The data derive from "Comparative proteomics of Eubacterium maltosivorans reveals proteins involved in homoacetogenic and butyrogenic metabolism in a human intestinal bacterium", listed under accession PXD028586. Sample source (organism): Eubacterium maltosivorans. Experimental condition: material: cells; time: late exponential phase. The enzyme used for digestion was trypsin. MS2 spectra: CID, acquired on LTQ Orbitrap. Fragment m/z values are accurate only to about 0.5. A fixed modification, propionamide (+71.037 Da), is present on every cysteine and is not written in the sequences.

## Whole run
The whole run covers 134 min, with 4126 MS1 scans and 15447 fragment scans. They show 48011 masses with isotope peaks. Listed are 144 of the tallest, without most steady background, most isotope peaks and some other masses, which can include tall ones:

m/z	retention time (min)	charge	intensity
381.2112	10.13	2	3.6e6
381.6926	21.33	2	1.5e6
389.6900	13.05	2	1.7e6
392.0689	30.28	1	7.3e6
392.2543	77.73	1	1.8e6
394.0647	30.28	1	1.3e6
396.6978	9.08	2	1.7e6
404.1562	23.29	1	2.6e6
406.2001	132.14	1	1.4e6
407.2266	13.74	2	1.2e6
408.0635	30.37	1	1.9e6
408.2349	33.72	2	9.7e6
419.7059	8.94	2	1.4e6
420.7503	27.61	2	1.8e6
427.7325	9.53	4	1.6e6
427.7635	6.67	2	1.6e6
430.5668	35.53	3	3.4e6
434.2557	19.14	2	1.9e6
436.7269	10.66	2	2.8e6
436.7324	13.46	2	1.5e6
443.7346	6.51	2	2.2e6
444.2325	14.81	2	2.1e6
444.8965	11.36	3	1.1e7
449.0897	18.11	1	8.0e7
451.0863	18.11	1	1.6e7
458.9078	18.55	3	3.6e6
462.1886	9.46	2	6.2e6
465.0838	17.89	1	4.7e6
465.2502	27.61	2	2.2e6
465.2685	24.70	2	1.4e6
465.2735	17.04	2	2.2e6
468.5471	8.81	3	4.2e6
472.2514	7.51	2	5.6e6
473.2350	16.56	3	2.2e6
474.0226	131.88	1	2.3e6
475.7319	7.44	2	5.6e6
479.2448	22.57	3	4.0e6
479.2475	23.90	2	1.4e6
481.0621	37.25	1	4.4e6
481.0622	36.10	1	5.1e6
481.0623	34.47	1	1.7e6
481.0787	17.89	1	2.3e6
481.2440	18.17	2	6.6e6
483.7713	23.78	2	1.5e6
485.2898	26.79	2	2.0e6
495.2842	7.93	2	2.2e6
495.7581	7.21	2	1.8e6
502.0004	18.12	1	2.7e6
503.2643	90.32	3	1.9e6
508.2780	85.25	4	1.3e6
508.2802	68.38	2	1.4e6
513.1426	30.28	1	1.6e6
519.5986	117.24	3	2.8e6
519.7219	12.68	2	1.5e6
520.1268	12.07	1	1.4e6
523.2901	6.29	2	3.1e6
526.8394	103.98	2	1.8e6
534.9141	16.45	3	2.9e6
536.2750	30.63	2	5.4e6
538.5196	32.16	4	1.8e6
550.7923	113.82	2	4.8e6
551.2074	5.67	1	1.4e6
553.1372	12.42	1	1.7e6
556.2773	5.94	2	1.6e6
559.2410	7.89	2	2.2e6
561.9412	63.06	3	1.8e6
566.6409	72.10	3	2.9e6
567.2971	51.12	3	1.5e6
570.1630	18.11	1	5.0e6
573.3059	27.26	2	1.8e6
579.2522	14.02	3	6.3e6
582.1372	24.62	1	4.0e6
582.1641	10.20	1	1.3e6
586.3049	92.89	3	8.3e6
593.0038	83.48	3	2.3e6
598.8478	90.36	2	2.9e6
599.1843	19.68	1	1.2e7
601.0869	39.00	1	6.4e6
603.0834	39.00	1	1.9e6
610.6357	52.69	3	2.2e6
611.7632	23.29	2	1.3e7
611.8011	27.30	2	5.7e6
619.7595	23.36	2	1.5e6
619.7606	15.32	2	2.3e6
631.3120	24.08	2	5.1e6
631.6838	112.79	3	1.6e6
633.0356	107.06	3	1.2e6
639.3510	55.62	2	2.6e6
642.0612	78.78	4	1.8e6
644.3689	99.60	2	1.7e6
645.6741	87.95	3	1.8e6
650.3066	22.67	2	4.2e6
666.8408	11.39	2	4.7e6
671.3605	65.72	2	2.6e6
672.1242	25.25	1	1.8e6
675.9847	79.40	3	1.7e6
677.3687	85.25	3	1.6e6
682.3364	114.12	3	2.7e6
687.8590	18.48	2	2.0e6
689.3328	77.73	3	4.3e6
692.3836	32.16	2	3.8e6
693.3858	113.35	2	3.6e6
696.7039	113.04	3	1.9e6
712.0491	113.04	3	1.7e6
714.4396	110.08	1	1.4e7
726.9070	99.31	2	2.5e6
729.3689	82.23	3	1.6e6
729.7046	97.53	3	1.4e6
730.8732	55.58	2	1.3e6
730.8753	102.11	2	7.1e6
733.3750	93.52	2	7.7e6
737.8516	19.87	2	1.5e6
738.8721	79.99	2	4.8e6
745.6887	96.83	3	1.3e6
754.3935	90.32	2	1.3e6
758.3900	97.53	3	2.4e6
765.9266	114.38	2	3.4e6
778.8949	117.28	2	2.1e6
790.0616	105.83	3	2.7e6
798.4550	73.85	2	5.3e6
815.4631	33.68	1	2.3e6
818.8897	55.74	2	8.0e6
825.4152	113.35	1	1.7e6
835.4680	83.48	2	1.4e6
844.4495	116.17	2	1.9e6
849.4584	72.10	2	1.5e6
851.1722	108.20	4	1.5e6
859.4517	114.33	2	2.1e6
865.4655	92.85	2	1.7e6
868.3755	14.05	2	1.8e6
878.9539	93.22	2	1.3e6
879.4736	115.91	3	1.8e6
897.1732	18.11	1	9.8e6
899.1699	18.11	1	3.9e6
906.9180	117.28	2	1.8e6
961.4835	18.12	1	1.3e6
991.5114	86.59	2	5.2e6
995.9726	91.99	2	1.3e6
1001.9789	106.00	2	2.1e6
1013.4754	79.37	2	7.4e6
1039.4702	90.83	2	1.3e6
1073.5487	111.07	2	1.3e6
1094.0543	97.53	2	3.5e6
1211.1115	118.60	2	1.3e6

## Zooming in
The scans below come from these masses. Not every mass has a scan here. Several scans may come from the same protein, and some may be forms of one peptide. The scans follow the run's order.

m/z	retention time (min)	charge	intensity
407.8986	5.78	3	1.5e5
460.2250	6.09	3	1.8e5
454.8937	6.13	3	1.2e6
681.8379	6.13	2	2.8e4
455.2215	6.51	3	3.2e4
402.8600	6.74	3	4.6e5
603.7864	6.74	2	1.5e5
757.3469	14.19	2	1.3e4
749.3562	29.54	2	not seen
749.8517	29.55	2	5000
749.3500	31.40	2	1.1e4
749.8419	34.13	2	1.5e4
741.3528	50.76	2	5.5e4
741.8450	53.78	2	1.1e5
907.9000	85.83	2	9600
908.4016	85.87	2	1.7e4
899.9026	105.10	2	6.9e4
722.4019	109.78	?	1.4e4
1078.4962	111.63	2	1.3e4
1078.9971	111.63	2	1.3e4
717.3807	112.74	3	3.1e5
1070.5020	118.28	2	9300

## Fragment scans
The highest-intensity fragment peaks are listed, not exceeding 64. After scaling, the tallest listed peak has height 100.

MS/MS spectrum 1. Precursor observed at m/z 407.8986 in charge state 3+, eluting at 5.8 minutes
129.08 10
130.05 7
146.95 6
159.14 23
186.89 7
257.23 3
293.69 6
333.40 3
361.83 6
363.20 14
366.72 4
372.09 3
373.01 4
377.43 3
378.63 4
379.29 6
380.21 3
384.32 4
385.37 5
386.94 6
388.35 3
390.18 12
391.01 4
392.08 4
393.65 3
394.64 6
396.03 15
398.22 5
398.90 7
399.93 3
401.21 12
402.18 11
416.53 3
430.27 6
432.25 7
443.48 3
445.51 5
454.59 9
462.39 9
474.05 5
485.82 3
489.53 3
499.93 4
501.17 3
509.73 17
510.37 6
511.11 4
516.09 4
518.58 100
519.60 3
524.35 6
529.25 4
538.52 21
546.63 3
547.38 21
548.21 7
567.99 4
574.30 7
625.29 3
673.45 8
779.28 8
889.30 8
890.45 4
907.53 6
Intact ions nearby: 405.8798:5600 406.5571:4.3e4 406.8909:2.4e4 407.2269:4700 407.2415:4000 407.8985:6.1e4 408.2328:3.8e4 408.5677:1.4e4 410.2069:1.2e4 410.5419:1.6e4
Proposed sequence: SVKKGPYVSEK, probability 99%
Source protein: Small ribosomal subunit protein uS19 (rpsS, A0A4P9CAB9)
Assignments:
y1 146.95
y3 363.20
y4 462.39
y5 625.29
y7 779.28
y7 2+ 390.18
y8 907.53
y8 2+ 454.59
y9 2+ 518.58
b2 186.89
b8 2+ 430.27
b10 2+ 538.52
y1-H2O 129.08
y8-H2O 889.30
a2 159.14
y9-NH3 2+ or y9-H2O 2+ 509.73
y8-H2O 13C 890.45

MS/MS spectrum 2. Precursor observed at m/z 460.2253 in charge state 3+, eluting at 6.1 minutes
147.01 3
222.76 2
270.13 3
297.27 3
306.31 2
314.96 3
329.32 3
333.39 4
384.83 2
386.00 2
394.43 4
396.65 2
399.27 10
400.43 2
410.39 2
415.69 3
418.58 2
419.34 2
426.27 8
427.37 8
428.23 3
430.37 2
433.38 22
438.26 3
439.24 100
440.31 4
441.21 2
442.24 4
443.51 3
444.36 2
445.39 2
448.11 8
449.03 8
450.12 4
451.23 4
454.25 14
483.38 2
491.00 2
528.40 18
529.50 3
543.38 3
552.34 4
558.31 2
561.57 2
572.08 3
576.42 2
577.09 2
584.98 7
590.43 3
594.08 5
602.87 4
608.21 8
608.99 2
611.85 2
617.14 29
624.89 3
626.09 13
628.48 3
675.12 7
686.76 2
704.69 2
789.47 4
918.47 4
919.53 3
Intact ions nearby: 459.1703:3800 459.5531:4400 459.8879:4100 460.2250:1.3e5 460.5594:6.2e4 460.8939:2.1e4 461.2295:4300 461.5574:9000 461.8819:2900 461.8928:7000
Proposed sequence: RIEEM(ox)NEKGEK, probability 99%
Source protein: Small ribosomal subunit protein uS19 (rpsS, A0A4P9CAB9)
Assignments:
y3 333.39
y5 590.43
y7 2+ 426.27
y10 2+ 611.85
b3 399.27
b4 528.40
b6 789.47
b7 918.47
b9 2+ 552.34
b10 2+ 617.14
p-H2O 3+ 454.25
b3 13C 400.43
b4 13C 529.50
b7 13C 919.53

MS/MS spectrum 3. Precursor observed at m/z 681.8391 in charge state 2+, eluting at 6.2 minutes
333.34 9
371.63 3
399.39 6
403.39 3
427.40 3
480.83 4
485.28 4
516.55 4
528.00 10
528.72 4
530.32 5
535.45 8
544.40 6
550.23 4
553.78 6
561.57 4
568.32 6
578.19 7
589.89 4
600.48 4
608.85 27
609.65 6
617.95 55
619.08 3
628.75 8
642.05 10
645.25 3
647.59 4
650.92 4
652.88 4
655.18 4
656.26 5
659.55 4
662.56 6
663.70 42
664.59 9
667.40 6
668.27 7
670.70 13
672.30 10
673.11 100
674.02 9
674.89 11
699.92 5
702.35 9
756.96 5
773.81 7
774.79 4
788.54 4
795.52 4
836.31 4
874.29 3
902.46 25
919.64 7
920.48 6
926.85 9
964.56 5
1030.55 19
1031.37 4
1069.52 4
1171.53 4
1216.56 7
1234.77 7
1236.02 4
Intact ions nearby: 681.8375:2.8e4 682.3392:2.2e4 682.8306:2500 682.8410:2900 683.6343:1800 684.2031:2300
Compared with scan 2, this peptide measures about 15.99 Da lighter. Shared peaks include scan 2's b3 and y3. Moved by the same mass, divided by the ion's charge: that scan's b7 to 902.46, b10 2+ to 608.85.
Proposed sequence: RIEEMNEKGEK, probability 99%
Source protein: Small ribosomal subunit protein uS19 (rpsS, A0A4P9CAB9)
Assignments:
y3 333.34
y8 964.56
b3 399.39
b5 659.55
b7 902.46
b8 1030.55
b10 1216.56
b10 2+ 608.85
b9-H2O 1069.52
b9-H2O 2+ 535.45
p-H2O 2+ 673.11
b8 13C 1031.37

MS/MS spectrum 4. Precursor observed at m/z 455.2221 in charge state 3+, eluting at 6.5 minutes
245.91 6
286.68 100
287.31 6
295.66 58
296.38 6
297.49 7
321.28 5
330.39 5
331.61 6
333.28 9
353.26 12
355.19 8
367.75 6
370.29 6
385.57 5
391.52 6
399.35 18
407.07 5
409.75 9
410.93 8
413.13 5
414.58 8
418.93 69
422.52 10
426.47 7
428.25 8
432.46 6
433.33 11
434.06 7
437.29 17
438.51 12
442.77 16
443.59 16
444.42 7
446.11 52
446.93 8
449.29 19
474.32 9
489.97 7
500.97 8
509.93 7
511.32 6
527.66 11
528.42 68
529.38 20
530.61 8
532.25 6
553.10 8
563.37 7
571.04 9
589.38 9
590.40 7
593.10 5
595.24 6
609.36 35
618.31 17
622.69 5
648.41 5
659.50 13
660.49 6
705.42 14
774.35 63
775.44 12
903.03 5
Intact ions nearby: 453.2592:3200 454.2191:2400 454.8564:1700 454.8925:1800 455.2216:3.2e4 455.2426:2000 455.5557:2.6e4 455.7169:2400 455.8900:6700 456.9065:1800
Against scan 3, this peptide measures about 0.98 Da heavier. Recurring here: that scan's b3, b5 and y3.
Proposed sequence: RIEEMN(deam)EKGEK, probability 99%
Source protein: Small ribosomal subunit protein uS19 (rpsS, A0A4P9CAB9)
Assignments:
y3 333.28
y5 2+ 295.66
y6 705.42
y6 2+ 353.26
y7 2+ 418.93
b3 399.35
b4 528.42
b5 659.50
b5 2+ 330.39
b6 774.35
b10 2+ 609.36
y7-H2O 2+ 409.75
y8-H2O 2+ 474.32
b4-NH3 511.32
p-H2O 3+ 449.29
b4 13C 529.38
b5 13C 660.49
b6 13C 775.44

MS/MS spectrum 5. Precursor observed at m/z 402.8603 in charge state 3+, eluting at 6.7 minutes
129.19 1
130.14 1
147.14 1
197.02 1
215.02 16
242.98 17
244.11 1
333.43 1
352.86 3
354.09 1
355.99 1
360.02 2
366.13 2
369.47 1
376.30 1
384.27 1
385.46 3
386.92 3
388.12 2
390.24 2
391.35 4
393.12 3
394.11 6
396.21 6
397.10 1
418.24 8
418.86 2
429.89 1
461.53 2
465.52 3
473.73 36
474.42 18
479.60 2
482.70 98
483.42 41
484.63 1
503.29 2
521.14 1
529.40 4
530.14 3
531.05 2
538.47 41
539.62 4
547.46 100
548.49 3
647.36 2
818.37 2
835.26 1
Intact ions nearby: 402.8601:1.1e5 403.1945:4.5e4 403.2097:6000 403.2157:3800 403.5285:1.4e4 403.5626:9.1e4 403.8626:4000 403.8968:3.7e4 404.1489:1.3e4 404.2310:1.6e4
Proposed sequence: IEEMNEKGEK, probability 99%
Source protein: Small ribosomal subunit protein uS19 (rpsS, A0A4P9CAB9)
Assignments:
y6 2+ 352.86
y7 2+ 418.24
y8 2+ 482.70
y9 2+ 547.46
b2 242.98
b4 503.29
y8-H2O 2+ 473.73
y9-H2O 2+ 538.47
a2 215.02

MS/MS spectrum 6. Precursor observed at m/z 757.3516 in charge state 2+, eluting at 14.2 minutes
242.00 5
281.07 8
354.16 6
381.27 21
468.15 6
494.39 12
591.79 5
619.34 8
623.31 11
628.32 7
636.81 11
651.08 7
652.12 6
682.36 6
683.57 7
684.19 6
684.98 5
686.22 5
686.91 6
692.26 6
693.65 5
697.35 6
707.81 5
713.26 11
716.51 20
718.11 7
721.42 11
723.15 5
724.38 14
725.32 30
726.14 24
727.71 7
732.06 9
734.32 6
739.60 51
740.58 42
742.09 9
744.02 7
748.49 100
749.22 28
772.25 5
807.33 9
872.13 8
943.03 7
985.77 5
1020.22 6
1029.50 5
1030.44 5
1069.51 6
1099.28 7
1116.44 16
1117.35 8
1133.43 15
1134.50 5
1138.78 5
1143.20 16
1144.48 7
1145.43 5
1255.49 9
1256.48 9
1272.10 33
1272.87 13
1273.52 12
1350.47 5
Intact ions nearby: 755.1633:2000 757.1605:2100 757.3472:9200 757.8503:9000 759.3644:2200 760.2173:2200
Proposed sequence: LQENGTM(ox)TEISM(ox)K, probability 99%
Source protein: Amino acid ABC transporter substrate-binding protein (CPZ25_001720, A0A4P9C3Y4)
Assignments:
y3 381.27
y4 494.39
y5 623.31
y6 724.38
y9 1029.50
y11 2+ 636.81
b2 242.00
b10 1133.43
y11-NH3 1255.49
b3-NH3 354.16
b4-NH3 468.15
b7-H2O 772.25
b10-NH3 1116.44
b12-NH3 1350.47
p-H2O 2+ 748.49
p-NH3 2+ 749.22
b10-NH3 13C 1117.35
b10 13C 1134.50
y11-NH3 13C 1256.48

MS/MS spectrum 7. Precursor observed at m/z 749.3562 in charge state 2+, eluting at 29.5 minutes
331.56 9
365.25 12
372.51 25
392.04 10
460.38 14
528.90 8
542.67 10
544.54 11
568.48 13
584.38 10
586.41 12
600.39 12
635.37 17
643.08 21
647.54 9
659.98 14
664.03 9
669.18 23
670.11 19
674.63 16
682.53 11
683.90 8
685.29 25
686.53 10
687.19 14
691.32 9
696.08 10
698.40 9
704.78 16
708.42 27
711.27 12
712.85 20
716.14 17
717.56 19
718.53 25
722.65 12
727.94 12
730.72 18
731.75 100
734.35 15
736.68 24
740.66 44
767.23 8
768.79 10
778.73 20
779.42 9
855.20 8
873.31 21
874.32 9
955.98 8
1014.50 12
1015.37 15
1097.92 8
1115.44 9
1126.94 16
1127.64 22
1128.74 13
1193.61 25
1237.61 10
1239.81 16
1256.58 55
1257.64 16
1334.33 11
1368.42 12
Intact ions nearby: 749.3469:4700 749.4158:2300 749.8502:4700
Proposed sequence: LQENGTM(ox)TEISMK, probability 99%
Source protein: Amino acid ABC transporter substrate-binding protein (CPZ25_001720, A0A4P9C3Y4)
Assignments:
y3 365.25
y6 708.42
y10 1127.64
y11 1256.58
y4-H2O 460.38
b10-H2O 1115.44
p-H2O 2+ 740.66
y10 13C 1128.74
y11 13C 1257.64

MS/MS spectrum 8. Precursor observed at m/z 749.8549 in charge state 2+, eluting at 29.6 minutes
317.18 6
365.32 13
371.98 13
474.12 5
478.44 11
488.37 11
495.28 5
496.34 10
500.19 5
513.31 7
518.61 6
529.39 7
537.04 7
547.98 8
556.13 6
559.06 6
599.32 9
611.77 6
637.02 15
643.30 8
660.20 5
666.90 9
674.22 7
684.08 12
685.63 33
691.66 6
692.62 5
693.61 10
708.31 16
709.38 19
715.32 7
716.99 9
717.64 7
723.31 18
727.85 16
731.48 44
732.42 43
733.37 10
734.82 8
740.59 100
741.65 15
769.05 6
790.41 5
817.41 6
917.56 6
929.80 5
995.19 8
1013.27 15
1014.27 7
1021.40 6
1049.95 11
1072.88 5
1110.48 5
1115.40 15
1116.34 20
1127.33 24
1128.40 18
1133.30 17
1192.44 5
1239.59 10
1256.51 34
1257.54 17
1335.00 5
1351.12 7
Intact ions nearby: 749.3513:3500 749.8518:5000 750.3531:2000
Proposed sequence: LQENGTM(ox)TEISMK with an M+1 precursor, probability 99%
Source protein: Amino acid ABC transporter substrate-binding protein (CPZ25_001720, A0A4P9C3Y4)
Assignments:
y3 365.32
y6 708.31
y9 1013.27
y10 1127.33
y11 1256.51
b6 643.30
b7 790.41
b10 1133.30
y10-NH3 1110.48
b10-H2O 1115.40
b10-NH3 1116.34
a11 1192.44
y4 or y8 2+ 478.44
p-H2O 2+ 740.59
y9 13C 1014.27
y10 13C 1128.40
y11 13C 1257.54

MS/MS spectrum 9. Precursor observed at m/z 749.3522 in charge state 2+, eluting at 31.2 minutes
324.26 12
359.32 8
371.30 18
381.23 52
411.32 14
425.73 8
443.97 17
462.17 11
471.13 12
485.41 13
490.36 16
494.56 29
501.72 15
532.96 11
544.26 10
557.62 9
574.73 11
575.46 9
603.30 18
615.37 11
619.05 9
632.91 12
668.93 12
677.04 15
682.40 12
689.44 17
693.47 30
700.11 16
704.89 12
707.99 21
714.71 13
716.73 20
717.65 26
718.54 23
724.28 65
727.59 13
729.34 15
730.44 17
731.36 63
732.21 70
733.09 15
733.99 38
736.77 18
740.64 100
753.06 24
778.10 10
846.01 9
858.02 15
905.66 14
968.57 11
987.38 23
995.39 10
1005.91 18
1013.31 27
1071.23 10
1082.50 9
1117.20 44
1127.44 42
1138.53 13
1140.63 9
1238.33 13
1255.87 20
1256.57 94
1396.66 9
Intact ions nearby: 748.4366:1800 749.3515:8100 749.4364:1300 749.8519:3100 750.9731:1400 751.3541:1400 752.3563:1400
Compared with scan 6, this peptide measures about 16.00 Da lighter. The peaks in common include scan 6's y3 and y6. Moved by the same mass: that scan's b10 to 1117.20, y9 to 1013.31.
Proposed sequence: LQENGTMTEISM(ox)K, probability 99%
Source protein: Amino acid ABC transporter substrate-binding protein (CPZ25_001720, A0A4P9C3Y4)
Assignments:
y3 381.23
y6 724.28
y9 1013.31
y10 1127.44
y11 1256.57
b3 371.30
b4 485.41
b10 1117.20
y9-H2O 995.39
b9-NH3 987.38
p-H2O 2+ 740.64

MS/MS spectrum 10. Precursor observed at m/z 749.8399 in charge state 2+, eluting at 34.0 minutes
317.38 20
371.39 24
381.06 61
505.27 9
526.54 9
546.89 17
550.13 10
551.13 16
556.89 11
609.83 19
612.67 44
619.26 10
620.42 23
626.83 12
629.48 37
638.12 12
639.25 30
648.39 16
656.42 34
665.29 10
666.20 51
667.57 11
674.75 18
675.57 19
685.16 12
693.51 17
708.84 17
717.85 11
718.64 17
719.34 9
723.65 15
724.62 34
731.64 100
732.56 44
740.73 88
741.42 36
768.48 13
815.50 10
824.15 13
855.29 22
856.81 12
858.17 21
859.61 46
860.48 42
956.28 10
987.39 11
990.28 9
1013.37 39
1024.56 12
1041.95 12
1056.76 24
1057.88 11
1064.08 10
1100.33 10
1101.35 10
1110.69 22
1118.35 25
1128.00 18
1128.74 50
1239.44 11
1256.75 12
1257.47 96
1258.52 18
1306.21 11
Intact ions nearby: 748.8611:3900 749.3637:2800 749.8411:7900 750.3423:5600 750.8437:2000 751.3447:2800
Against scan 9, this peptide measures about 0.98 Da heavier. Shared peaks include that scan's y3, y6 and y9.
Proposed sequence: LQEN(deam)GTMTEISM(ox)K, probability 98%
Source protein: Amino acid ABC transporter substrate-binding protein (CPZ25_001720, A0A4P9C3Y4)
Assignments:
y3 381.06
y6 724.62
y7 855.29
y8 956.28
y9 1013.37
y10 1128.74
y11 1257.47
y11 2+ 629.48
y12 2+ 693.51
b10 1118.35
y11-H2O 1239.44
b8-H2O 858.17
b9-H2O 987.39
b10-H2O 1100.33
p-H2O 2+ 740.73
y11 13C 1258.52

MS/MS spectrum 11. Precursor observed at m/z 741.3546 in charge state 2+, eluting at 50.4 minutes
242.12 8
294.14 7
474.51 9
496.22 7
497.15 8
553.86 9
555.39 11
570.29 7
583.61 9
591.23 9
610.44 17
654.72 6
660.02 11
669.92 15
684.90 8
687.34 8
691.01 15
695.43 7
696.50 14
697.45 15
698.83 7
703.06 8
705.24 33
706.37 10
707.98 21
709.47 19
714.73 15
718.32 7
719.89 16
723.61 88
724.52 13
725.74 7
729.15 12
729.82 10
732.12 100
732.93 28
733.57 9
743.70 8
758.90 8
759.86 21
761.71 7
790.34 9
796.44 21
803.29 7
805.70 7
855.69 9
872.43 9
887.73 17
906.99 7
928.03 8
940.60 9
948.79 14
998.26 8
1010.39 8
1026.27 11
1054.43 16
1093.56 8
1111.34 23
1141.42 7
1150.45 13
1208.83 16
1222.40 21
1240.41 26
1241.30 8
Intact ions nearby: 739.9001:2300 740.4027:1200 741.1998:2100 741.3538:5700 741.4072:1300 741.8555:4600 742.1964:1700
Relative to scan 10, the neutral mass is about 16.97 Da lighter. Moved by the same mass, divided by the ion's charge: scan 10's y10 to 1111.34, y11 to 1240.41, y12 2+ to 684.90.
Proposed sequence: LQENGTMTEISMK, probability 90%
Source protein: Amino acid ABC transporter substrate-binding protein (CPZ25_001720, A0A4P9C3Y4)
Assignments:
y10 1111.34
y11 1240.41
y12 2+ 684.90
b2 242.12
y10-H2O 1093.56
y11-H2O 1222.40
p-H2O 2+ 732.12
y11 13C 1241.30

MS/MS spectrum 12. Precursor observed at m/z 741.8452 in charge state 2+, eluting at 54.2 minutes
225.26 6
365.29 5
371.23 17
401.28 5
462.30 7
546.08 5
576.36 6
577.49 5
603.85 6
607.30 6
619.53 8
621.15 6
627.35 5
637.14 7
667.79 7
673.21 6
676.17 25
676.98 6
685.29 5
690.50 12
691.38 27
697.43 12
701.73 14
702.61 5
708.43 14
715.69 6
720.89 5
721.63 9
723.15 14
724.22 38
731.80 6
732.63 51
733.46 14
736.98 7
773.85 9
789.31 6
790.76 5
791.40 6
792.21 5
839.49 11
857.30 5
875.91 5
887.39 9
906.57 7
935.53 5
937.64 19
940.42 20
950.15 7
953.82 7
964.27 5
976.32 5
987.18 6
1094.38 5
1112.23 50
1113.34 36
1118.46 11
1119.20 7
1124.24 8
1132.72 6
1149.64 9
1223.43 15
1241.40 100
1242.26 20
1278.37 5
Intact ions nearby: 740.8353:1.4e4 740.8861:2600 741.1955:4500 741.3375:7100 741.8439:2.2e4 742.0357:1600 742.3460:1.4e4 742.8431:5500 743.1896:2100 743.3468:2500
Against scan 10, the neutral mass is about 15.99 Da lighter. Shared peaks include that scan's b10. Moved by the same mass: scan 10's y3 to 365.29, y6 to 708.43, y7 to 839.49, y8 to 940.42, y11 to 1241.40.
Proposed sequence: LQEN(deam)GTMTEISMK, probability 98%
Source protein: Amino acid ABC transporter substrate-binding protein (CPZ25_001720, A0A4P9C3Y4)
Assignments:
y3 365.29
y5 607.30
y6 708.43
y7 839.49
y8 940.42
y10 1112.23
y11 1241.40
y12 2+ 685.29
b3 371.23
b10 1118.46
y6-NH3 691.38
y10-H2O 1094.38
y11-H2O 1223.43
b2-NH3 225.26
b6-NH3 627.35
p-H2O 2+ 732.63
y10 13C 1113.34
y11 13C 1242.26

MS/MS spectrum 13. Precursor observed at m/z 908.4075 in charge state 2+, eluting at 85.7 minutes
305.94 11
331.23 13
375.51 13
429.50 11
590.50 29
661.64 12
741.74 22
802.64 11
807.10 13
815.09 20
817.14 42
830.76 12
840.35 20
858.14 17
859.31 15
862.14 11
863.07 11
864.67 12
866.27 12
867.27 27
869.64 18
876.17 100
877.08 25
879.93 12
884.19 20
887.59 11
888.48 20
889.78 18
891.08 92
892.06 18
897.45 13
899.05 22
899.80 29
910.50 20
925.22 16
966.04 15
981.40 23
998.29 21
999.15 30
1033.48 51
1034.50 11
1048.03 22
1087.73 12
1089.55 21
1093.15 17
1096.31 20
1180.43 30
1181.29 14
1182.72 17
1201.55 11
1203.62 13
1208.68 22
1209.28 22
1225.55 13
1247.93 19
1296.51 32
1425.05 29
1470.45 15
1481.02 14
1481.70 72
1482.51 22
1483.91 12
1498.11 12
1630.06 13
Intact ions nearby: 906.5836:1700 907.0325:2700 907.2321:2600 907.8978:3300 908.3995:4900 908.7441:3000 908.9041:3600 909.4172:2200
Proposed sequence: WFGEDM(ox)TDNINSEIK with an M+1 precursor, probability 98%
Source protein: Amino acid ABC transporter substrate-binding protein (CPZ25_001720, A0A4P9C3Y4)
Assignments:
y7 817.14
y9 1033.48
y10 1180.43
y13 1481.70
y14 2+ 815.09
b8 998.29
b10 1225.55
a2 305.94
p-H2O 2+ 899.05
y9 13C 1034.50
y10 13C 1181.29
y13 13C 1482.51

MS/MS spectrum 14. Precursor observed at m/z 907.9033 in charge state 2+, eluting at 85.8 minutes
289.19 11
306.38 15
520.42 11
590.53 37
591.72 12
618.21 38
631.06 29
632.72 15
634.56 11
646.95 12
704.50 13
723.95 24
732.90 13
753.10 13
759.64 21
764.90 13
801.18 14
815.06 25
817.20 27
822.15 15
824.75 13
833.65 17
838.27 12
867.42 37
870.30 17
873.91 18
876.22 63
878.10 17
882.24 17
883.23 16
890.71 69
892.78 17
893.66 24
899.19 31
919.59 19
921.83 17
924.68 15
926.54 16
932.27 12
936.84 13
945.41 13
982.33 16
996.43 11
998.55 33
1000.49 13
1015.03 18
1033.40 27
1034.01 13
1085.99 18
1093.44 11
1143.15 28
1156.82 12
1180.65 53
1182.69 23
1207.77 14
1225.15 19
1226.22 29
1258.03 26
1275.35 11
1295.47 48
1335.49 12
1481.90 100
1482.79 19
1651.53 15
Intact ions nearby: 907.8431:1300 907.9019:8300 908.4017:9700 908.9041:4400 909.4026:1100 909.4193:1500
Proposed sequence: WFGEDM(ox)TDNINSEIK, probability 99%
Source protein: Amino acid ABC transporter substrate-binding protein (CPZ25_001720, A0A4P9C3Y4)
Assignments:
y5 590.53
y7 817.20
y8 932.27
y9 1033.40
y10 1180.65
y11 1295.47
y13 1481.90
y14 2+ 815.06
b4 520.42
b8 998.55
b14-NH3 1651.53
p-H2O 2+ 899.19
y5 13C 591.72
y13 13C 1482.79

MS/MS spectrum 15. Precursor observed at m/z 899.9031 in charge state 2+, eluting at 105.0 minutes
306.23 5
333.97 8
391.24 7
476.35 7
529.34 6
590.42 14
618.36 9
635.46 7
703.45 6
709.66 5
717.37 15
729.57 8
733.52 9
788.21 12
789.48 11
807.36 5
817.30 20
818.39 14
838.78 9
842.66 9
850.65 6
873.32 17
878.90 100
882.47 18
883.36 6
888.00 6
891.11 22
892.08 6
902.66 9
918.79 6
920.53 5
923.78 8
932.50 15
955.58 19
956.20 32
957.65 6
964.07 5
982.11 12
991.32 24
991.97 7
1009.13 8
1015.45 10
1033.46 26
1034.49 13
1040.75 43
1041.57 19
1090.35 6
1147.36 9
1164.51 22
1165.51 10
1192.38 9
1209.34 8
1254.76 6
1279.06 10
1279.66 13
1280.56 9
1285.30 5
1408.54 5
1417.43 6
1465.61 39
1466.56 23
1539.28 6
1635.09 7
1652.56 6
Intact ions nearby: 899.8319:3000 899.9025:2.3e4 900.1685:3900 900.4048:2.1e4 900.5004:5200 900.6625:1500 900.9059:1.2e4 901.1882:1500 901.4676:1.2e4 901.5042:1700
Relative to scan 14, this peptide measures about 16.00 Da lighter. The peaks in common include that scan's y5, y7, y8 and y9. Moved by the same mass: that scan's b8 to 982.11, y10 to 1164.51, y11 to 1279.66, y13 to 1465.61.
Proposed sequence: WFGEDMTDNINSEIK, probability 99%
Source protein: Amino acid ABC transporter substrate-binding protein (CPZ25_001720, A0A4P9C3Y4)
Assignments:
y4 476.35
y5 590.42
y6 703.45
y7 817.30
y8 932.50
y9 1033.46
y10 1164.51
y11 1279.66
y12 1408.54
y13 1465.61
y13 2+ 733.52
b2 333.97
b3 391.24
b8 982.11
b10 1209.34
b14 1652.56
y9-H2O 1015.45
b10-NH3 1192.38
a2 306.23
p-H2O 2+ 891.11
y7 13C 818.39
y9 13C 1034.49
y10 13C 1165.51
y11 13C 1280.56
y13 13C 1466.56

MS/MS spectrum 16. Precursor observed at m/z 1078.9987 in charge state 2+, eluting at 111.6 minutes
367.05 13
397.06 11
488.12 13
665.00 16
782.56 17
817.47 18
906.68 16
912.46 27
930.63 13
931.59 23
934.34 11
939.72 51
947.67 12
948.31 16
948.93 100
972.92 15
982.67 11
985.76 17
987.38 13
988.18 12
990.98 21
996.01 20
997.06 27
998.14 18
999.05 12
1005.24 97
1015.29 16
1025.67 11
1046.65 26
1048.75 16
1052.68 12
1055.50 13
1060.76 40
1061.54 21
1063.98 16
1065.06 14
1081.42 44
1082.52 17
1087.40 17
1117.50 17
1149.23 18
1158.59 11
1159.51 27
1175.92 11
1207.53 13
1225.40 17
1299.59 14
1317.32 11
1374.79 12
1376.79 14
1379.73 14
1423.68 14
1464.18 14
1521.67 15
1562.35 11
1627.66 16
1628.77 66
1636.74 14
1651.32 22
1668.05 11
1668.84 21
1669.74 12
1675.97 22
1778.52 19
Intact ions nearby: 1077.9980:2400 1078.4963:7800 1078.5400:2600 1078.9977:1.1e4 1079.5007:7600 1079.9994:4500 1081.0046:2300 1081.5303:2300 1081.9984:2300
Proposed sequence: WFGEDM(ox)TDNINSEIKVIE with an M+1 precursor, probability 99%
Source protein: Amino acid ABC transporter substrate-binding protein (CPZ25_001720, A0A4P9C3Y4)
Assignments:
y4 488.12
y7 817.47
y8 931.59
y10 1158.59
y12 1374.79
y13 1521.67
y14 1636.74
y17 2+ 985.76
b6 782.56
b10 1225.40
b14 1668.84
b17 2+ 1005.24
b10-H2O 1207.53
b16-H2O 2+ 939.72
b14 13C 1669.74

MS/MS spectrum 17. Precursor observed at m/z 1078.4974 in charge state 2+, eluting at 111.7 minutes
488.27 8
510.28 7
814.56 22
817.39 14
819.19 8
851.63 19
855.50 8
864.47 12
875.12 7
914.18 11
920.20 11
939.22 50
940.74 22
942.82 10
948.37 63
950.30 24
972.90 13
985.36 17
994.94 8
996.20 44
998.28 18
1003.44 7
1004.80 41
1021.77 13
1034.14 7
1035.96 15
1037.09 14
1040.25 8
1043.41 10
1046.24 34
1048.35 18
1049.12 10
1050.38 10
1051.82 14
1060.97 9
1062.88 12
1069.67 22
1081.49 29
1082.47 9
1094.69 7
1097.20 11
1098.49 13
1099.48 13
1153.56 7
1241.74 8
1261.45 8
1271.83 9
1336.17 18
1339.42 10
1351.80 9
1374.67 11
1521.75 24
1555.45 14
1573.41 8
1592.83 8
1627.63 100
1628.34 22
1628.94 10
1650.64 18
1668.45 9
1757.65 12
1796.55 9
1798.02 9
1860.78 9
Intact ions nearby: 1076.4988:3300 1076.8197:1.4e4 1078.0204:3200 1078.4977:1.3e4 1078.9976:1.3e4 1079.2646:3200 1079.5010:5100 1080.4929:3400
Against scan 14, this peptide measures about 341.19 Da heavier. Recurring here: that scan's b8. Moved by the same mass, divided by the ion's charge: that scan's y9 to 1374.67 (y12 here), y10 to 1521.75 (y13 here), y14 2+ to 985.36 (y17 2+ here).
Proposed sequence: WFGEDM(ox)TDNINSEIKVIE, probability 99%
Source protein: Amino acid ABC transporter substrate-binding protein (CPZ25_001720, A0A4P9C3Y4)
Assignments:
y4 488.27
y7 817.39
y12 1374.67
y13 1521.75
y14 2+ 819.19
y17 2+ 985.36
b8 998.28
b11 1339.42
b13 1555.45
b14 1668.45
b15 1796.55
b16 2+ 948.37
b17 2+ 1004.80
b14-H2O 1650.64
b17-H2O 2+ 996.20
p-H2O 2+ 1069.67

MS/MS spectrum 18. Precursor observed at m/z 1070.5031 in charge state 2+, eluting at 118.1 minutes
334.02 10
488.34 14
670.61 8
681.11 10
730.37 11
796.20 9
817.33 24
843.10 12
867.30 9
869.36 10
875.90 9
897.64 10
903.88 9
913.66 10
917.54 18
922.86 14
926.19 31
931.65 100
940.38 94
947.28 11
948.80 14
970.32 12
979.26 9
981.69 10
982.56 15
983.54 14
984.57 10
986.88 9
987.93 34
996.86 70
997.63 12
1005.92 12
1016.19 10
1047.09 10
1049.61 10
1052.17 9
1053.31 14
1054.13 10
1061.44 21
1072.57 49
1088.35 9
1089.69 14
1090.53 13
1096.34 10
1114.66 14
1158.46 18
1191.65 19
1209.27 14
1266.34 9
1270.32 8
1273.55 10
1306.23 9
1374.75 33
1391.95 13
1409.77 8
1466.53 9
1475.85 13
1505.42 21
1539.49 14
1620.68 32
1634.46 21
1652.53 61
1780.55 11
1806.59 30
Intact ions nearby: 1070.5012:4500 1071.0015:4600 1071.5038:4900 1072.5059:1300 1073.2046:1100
Against scan 17, this peptide measures about 15.99 Da lighter. Shared peaks include scan 17's y4, y7 and y12. Shifted by that mass, divided by the ion's charge: that scan's b13 to 1539.49, b14 to 1652.53, b15 to 1780.55, b16 2+ to 940.38, b17 2+ to 996.86.
Proposed sequence: WFGEDMTDNINSEIKVIE, probability 99%
Source protein: Amino acid ABC transporter substrate-binding protein (CPZ25_001720, A0A4P9C3Y4)
Assignments:
y4 488.34
y6 730.37
y7 817.33
y8 931.65
y10 1158.46
y11 1273.55
y12 1374.75
y13 1505.42
y14 1620.68
y16 1806.59
y16 2+ 903.88
b2 334.02
b7 867.30
b9 1096.34
b10 1209.27
b13 1539.49
b14 1652.53
b15 1780.55
b16 2+ 940.38
b17 2+ 996.86
b11-NH3 1306.23
b14-H2O 1634.46
p-H2O 2+ 1061.44

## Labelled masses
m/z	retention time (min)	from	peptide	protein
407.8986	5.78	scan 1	SVKKGPYVSEK	rpsS
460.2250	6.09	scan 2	RIEEM(ox)NEKGEK	rpsS
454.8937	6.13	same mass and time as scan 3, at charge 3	RIEEMNEKGEK	rpsS
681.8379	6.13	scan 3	RIEEMNEKGEK	rpsS
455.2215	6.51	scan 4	RIEEMN(deam)EKGEK	rpsS
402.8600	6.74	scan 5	IEEMNEKGEK	rpsS
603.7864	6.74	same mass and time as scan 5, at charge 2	IEEMNEKGEK	rpsS
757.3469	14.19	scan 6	LQENGTM(ox)TEISM(ox)K	Amino acid ABC transporter substrate-binding protein (A0A4P9C3Y4)
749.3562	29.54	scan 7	LQENGTM(ox)TEISMK	Amino acid ABC transporter substrate-binding protein (A0A4P9C3Y4)
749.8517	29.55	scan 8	LQENGTM(ox)TEISMK with an M+1 precursor	Amino acid ABC transporter substrate-binding protein (A0A4P9C3Y4)
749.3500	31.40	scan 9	LQENGTMTEISM(ox)K	Amino acid ABC transporter substrate-binding protein (A0A4P9C3Y4)
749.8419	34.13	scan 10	LQEN(deam)GTMTEISM(ox)K	Amino acid ABC transporter substrate-binding protein (A0A4P9C3Y4)
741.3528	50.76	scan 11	LQENGTMTEISMK	Amino acid ABC transporter substrate-binding protein (A0A4P9C3Y4)
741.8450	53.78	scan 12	LQEN(deam)GTMTEISMK	Amino acid ABC transporter substrate-binding protein (A0A4P9C3Y4)
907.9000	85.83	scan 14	WFGEDM(ox)TDNINSEIK	Amino acid ABC transporter substrate-binding protein (A0A4P9C3Y4)
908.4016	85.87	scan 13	WFGEDM(ox)TDNINSEIK with an M+1 precursor	Amino acid ABC transporter substrate-binding protein (A0A4P9C3Y4)
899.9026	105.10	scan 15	WFGEDMTDNINSEIK	Amino acid ABC transporter substrate-binding protein (A0A4P9C3Y4)
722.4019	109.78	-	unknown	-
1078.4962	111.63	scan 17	WFGEDM(ox)TDNINSEIKVIE	Amino acid ABC transporter substrate-binding protein (A0A4P9C3Y4)
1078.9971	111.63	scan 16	WFGEDM(ox)TDNINSEIKVIE with an M+1 precursor	Amino acid ABC transporter substrate-binding protein (A0A4P9C3Y4)
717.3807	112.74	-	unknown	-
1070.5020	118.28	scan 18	WFGEDMTDNINSEIKVIE	Amino acid ABC transporter substrate-binding protein (A0A4P9C3Y4)

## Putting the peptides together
- Scans 1, 2, 3, 4 and 5: 3 peptides of Small ribosomal subunit protein uS19 (rpsS, A0A4P9CAB9). These scans cover residues 4-14 and 18-28 of its 92 residues.
- Scans 6, 7, 8, 9, 10, 11, 12, 13, 14, 15, 16, 17 and 18: 3 peptides of Amino acid ABC transporter substrate-binding protein (CPZ25_001720, A0A4P9C3Y4). These scans cover residues 249-279 of its 279 residues.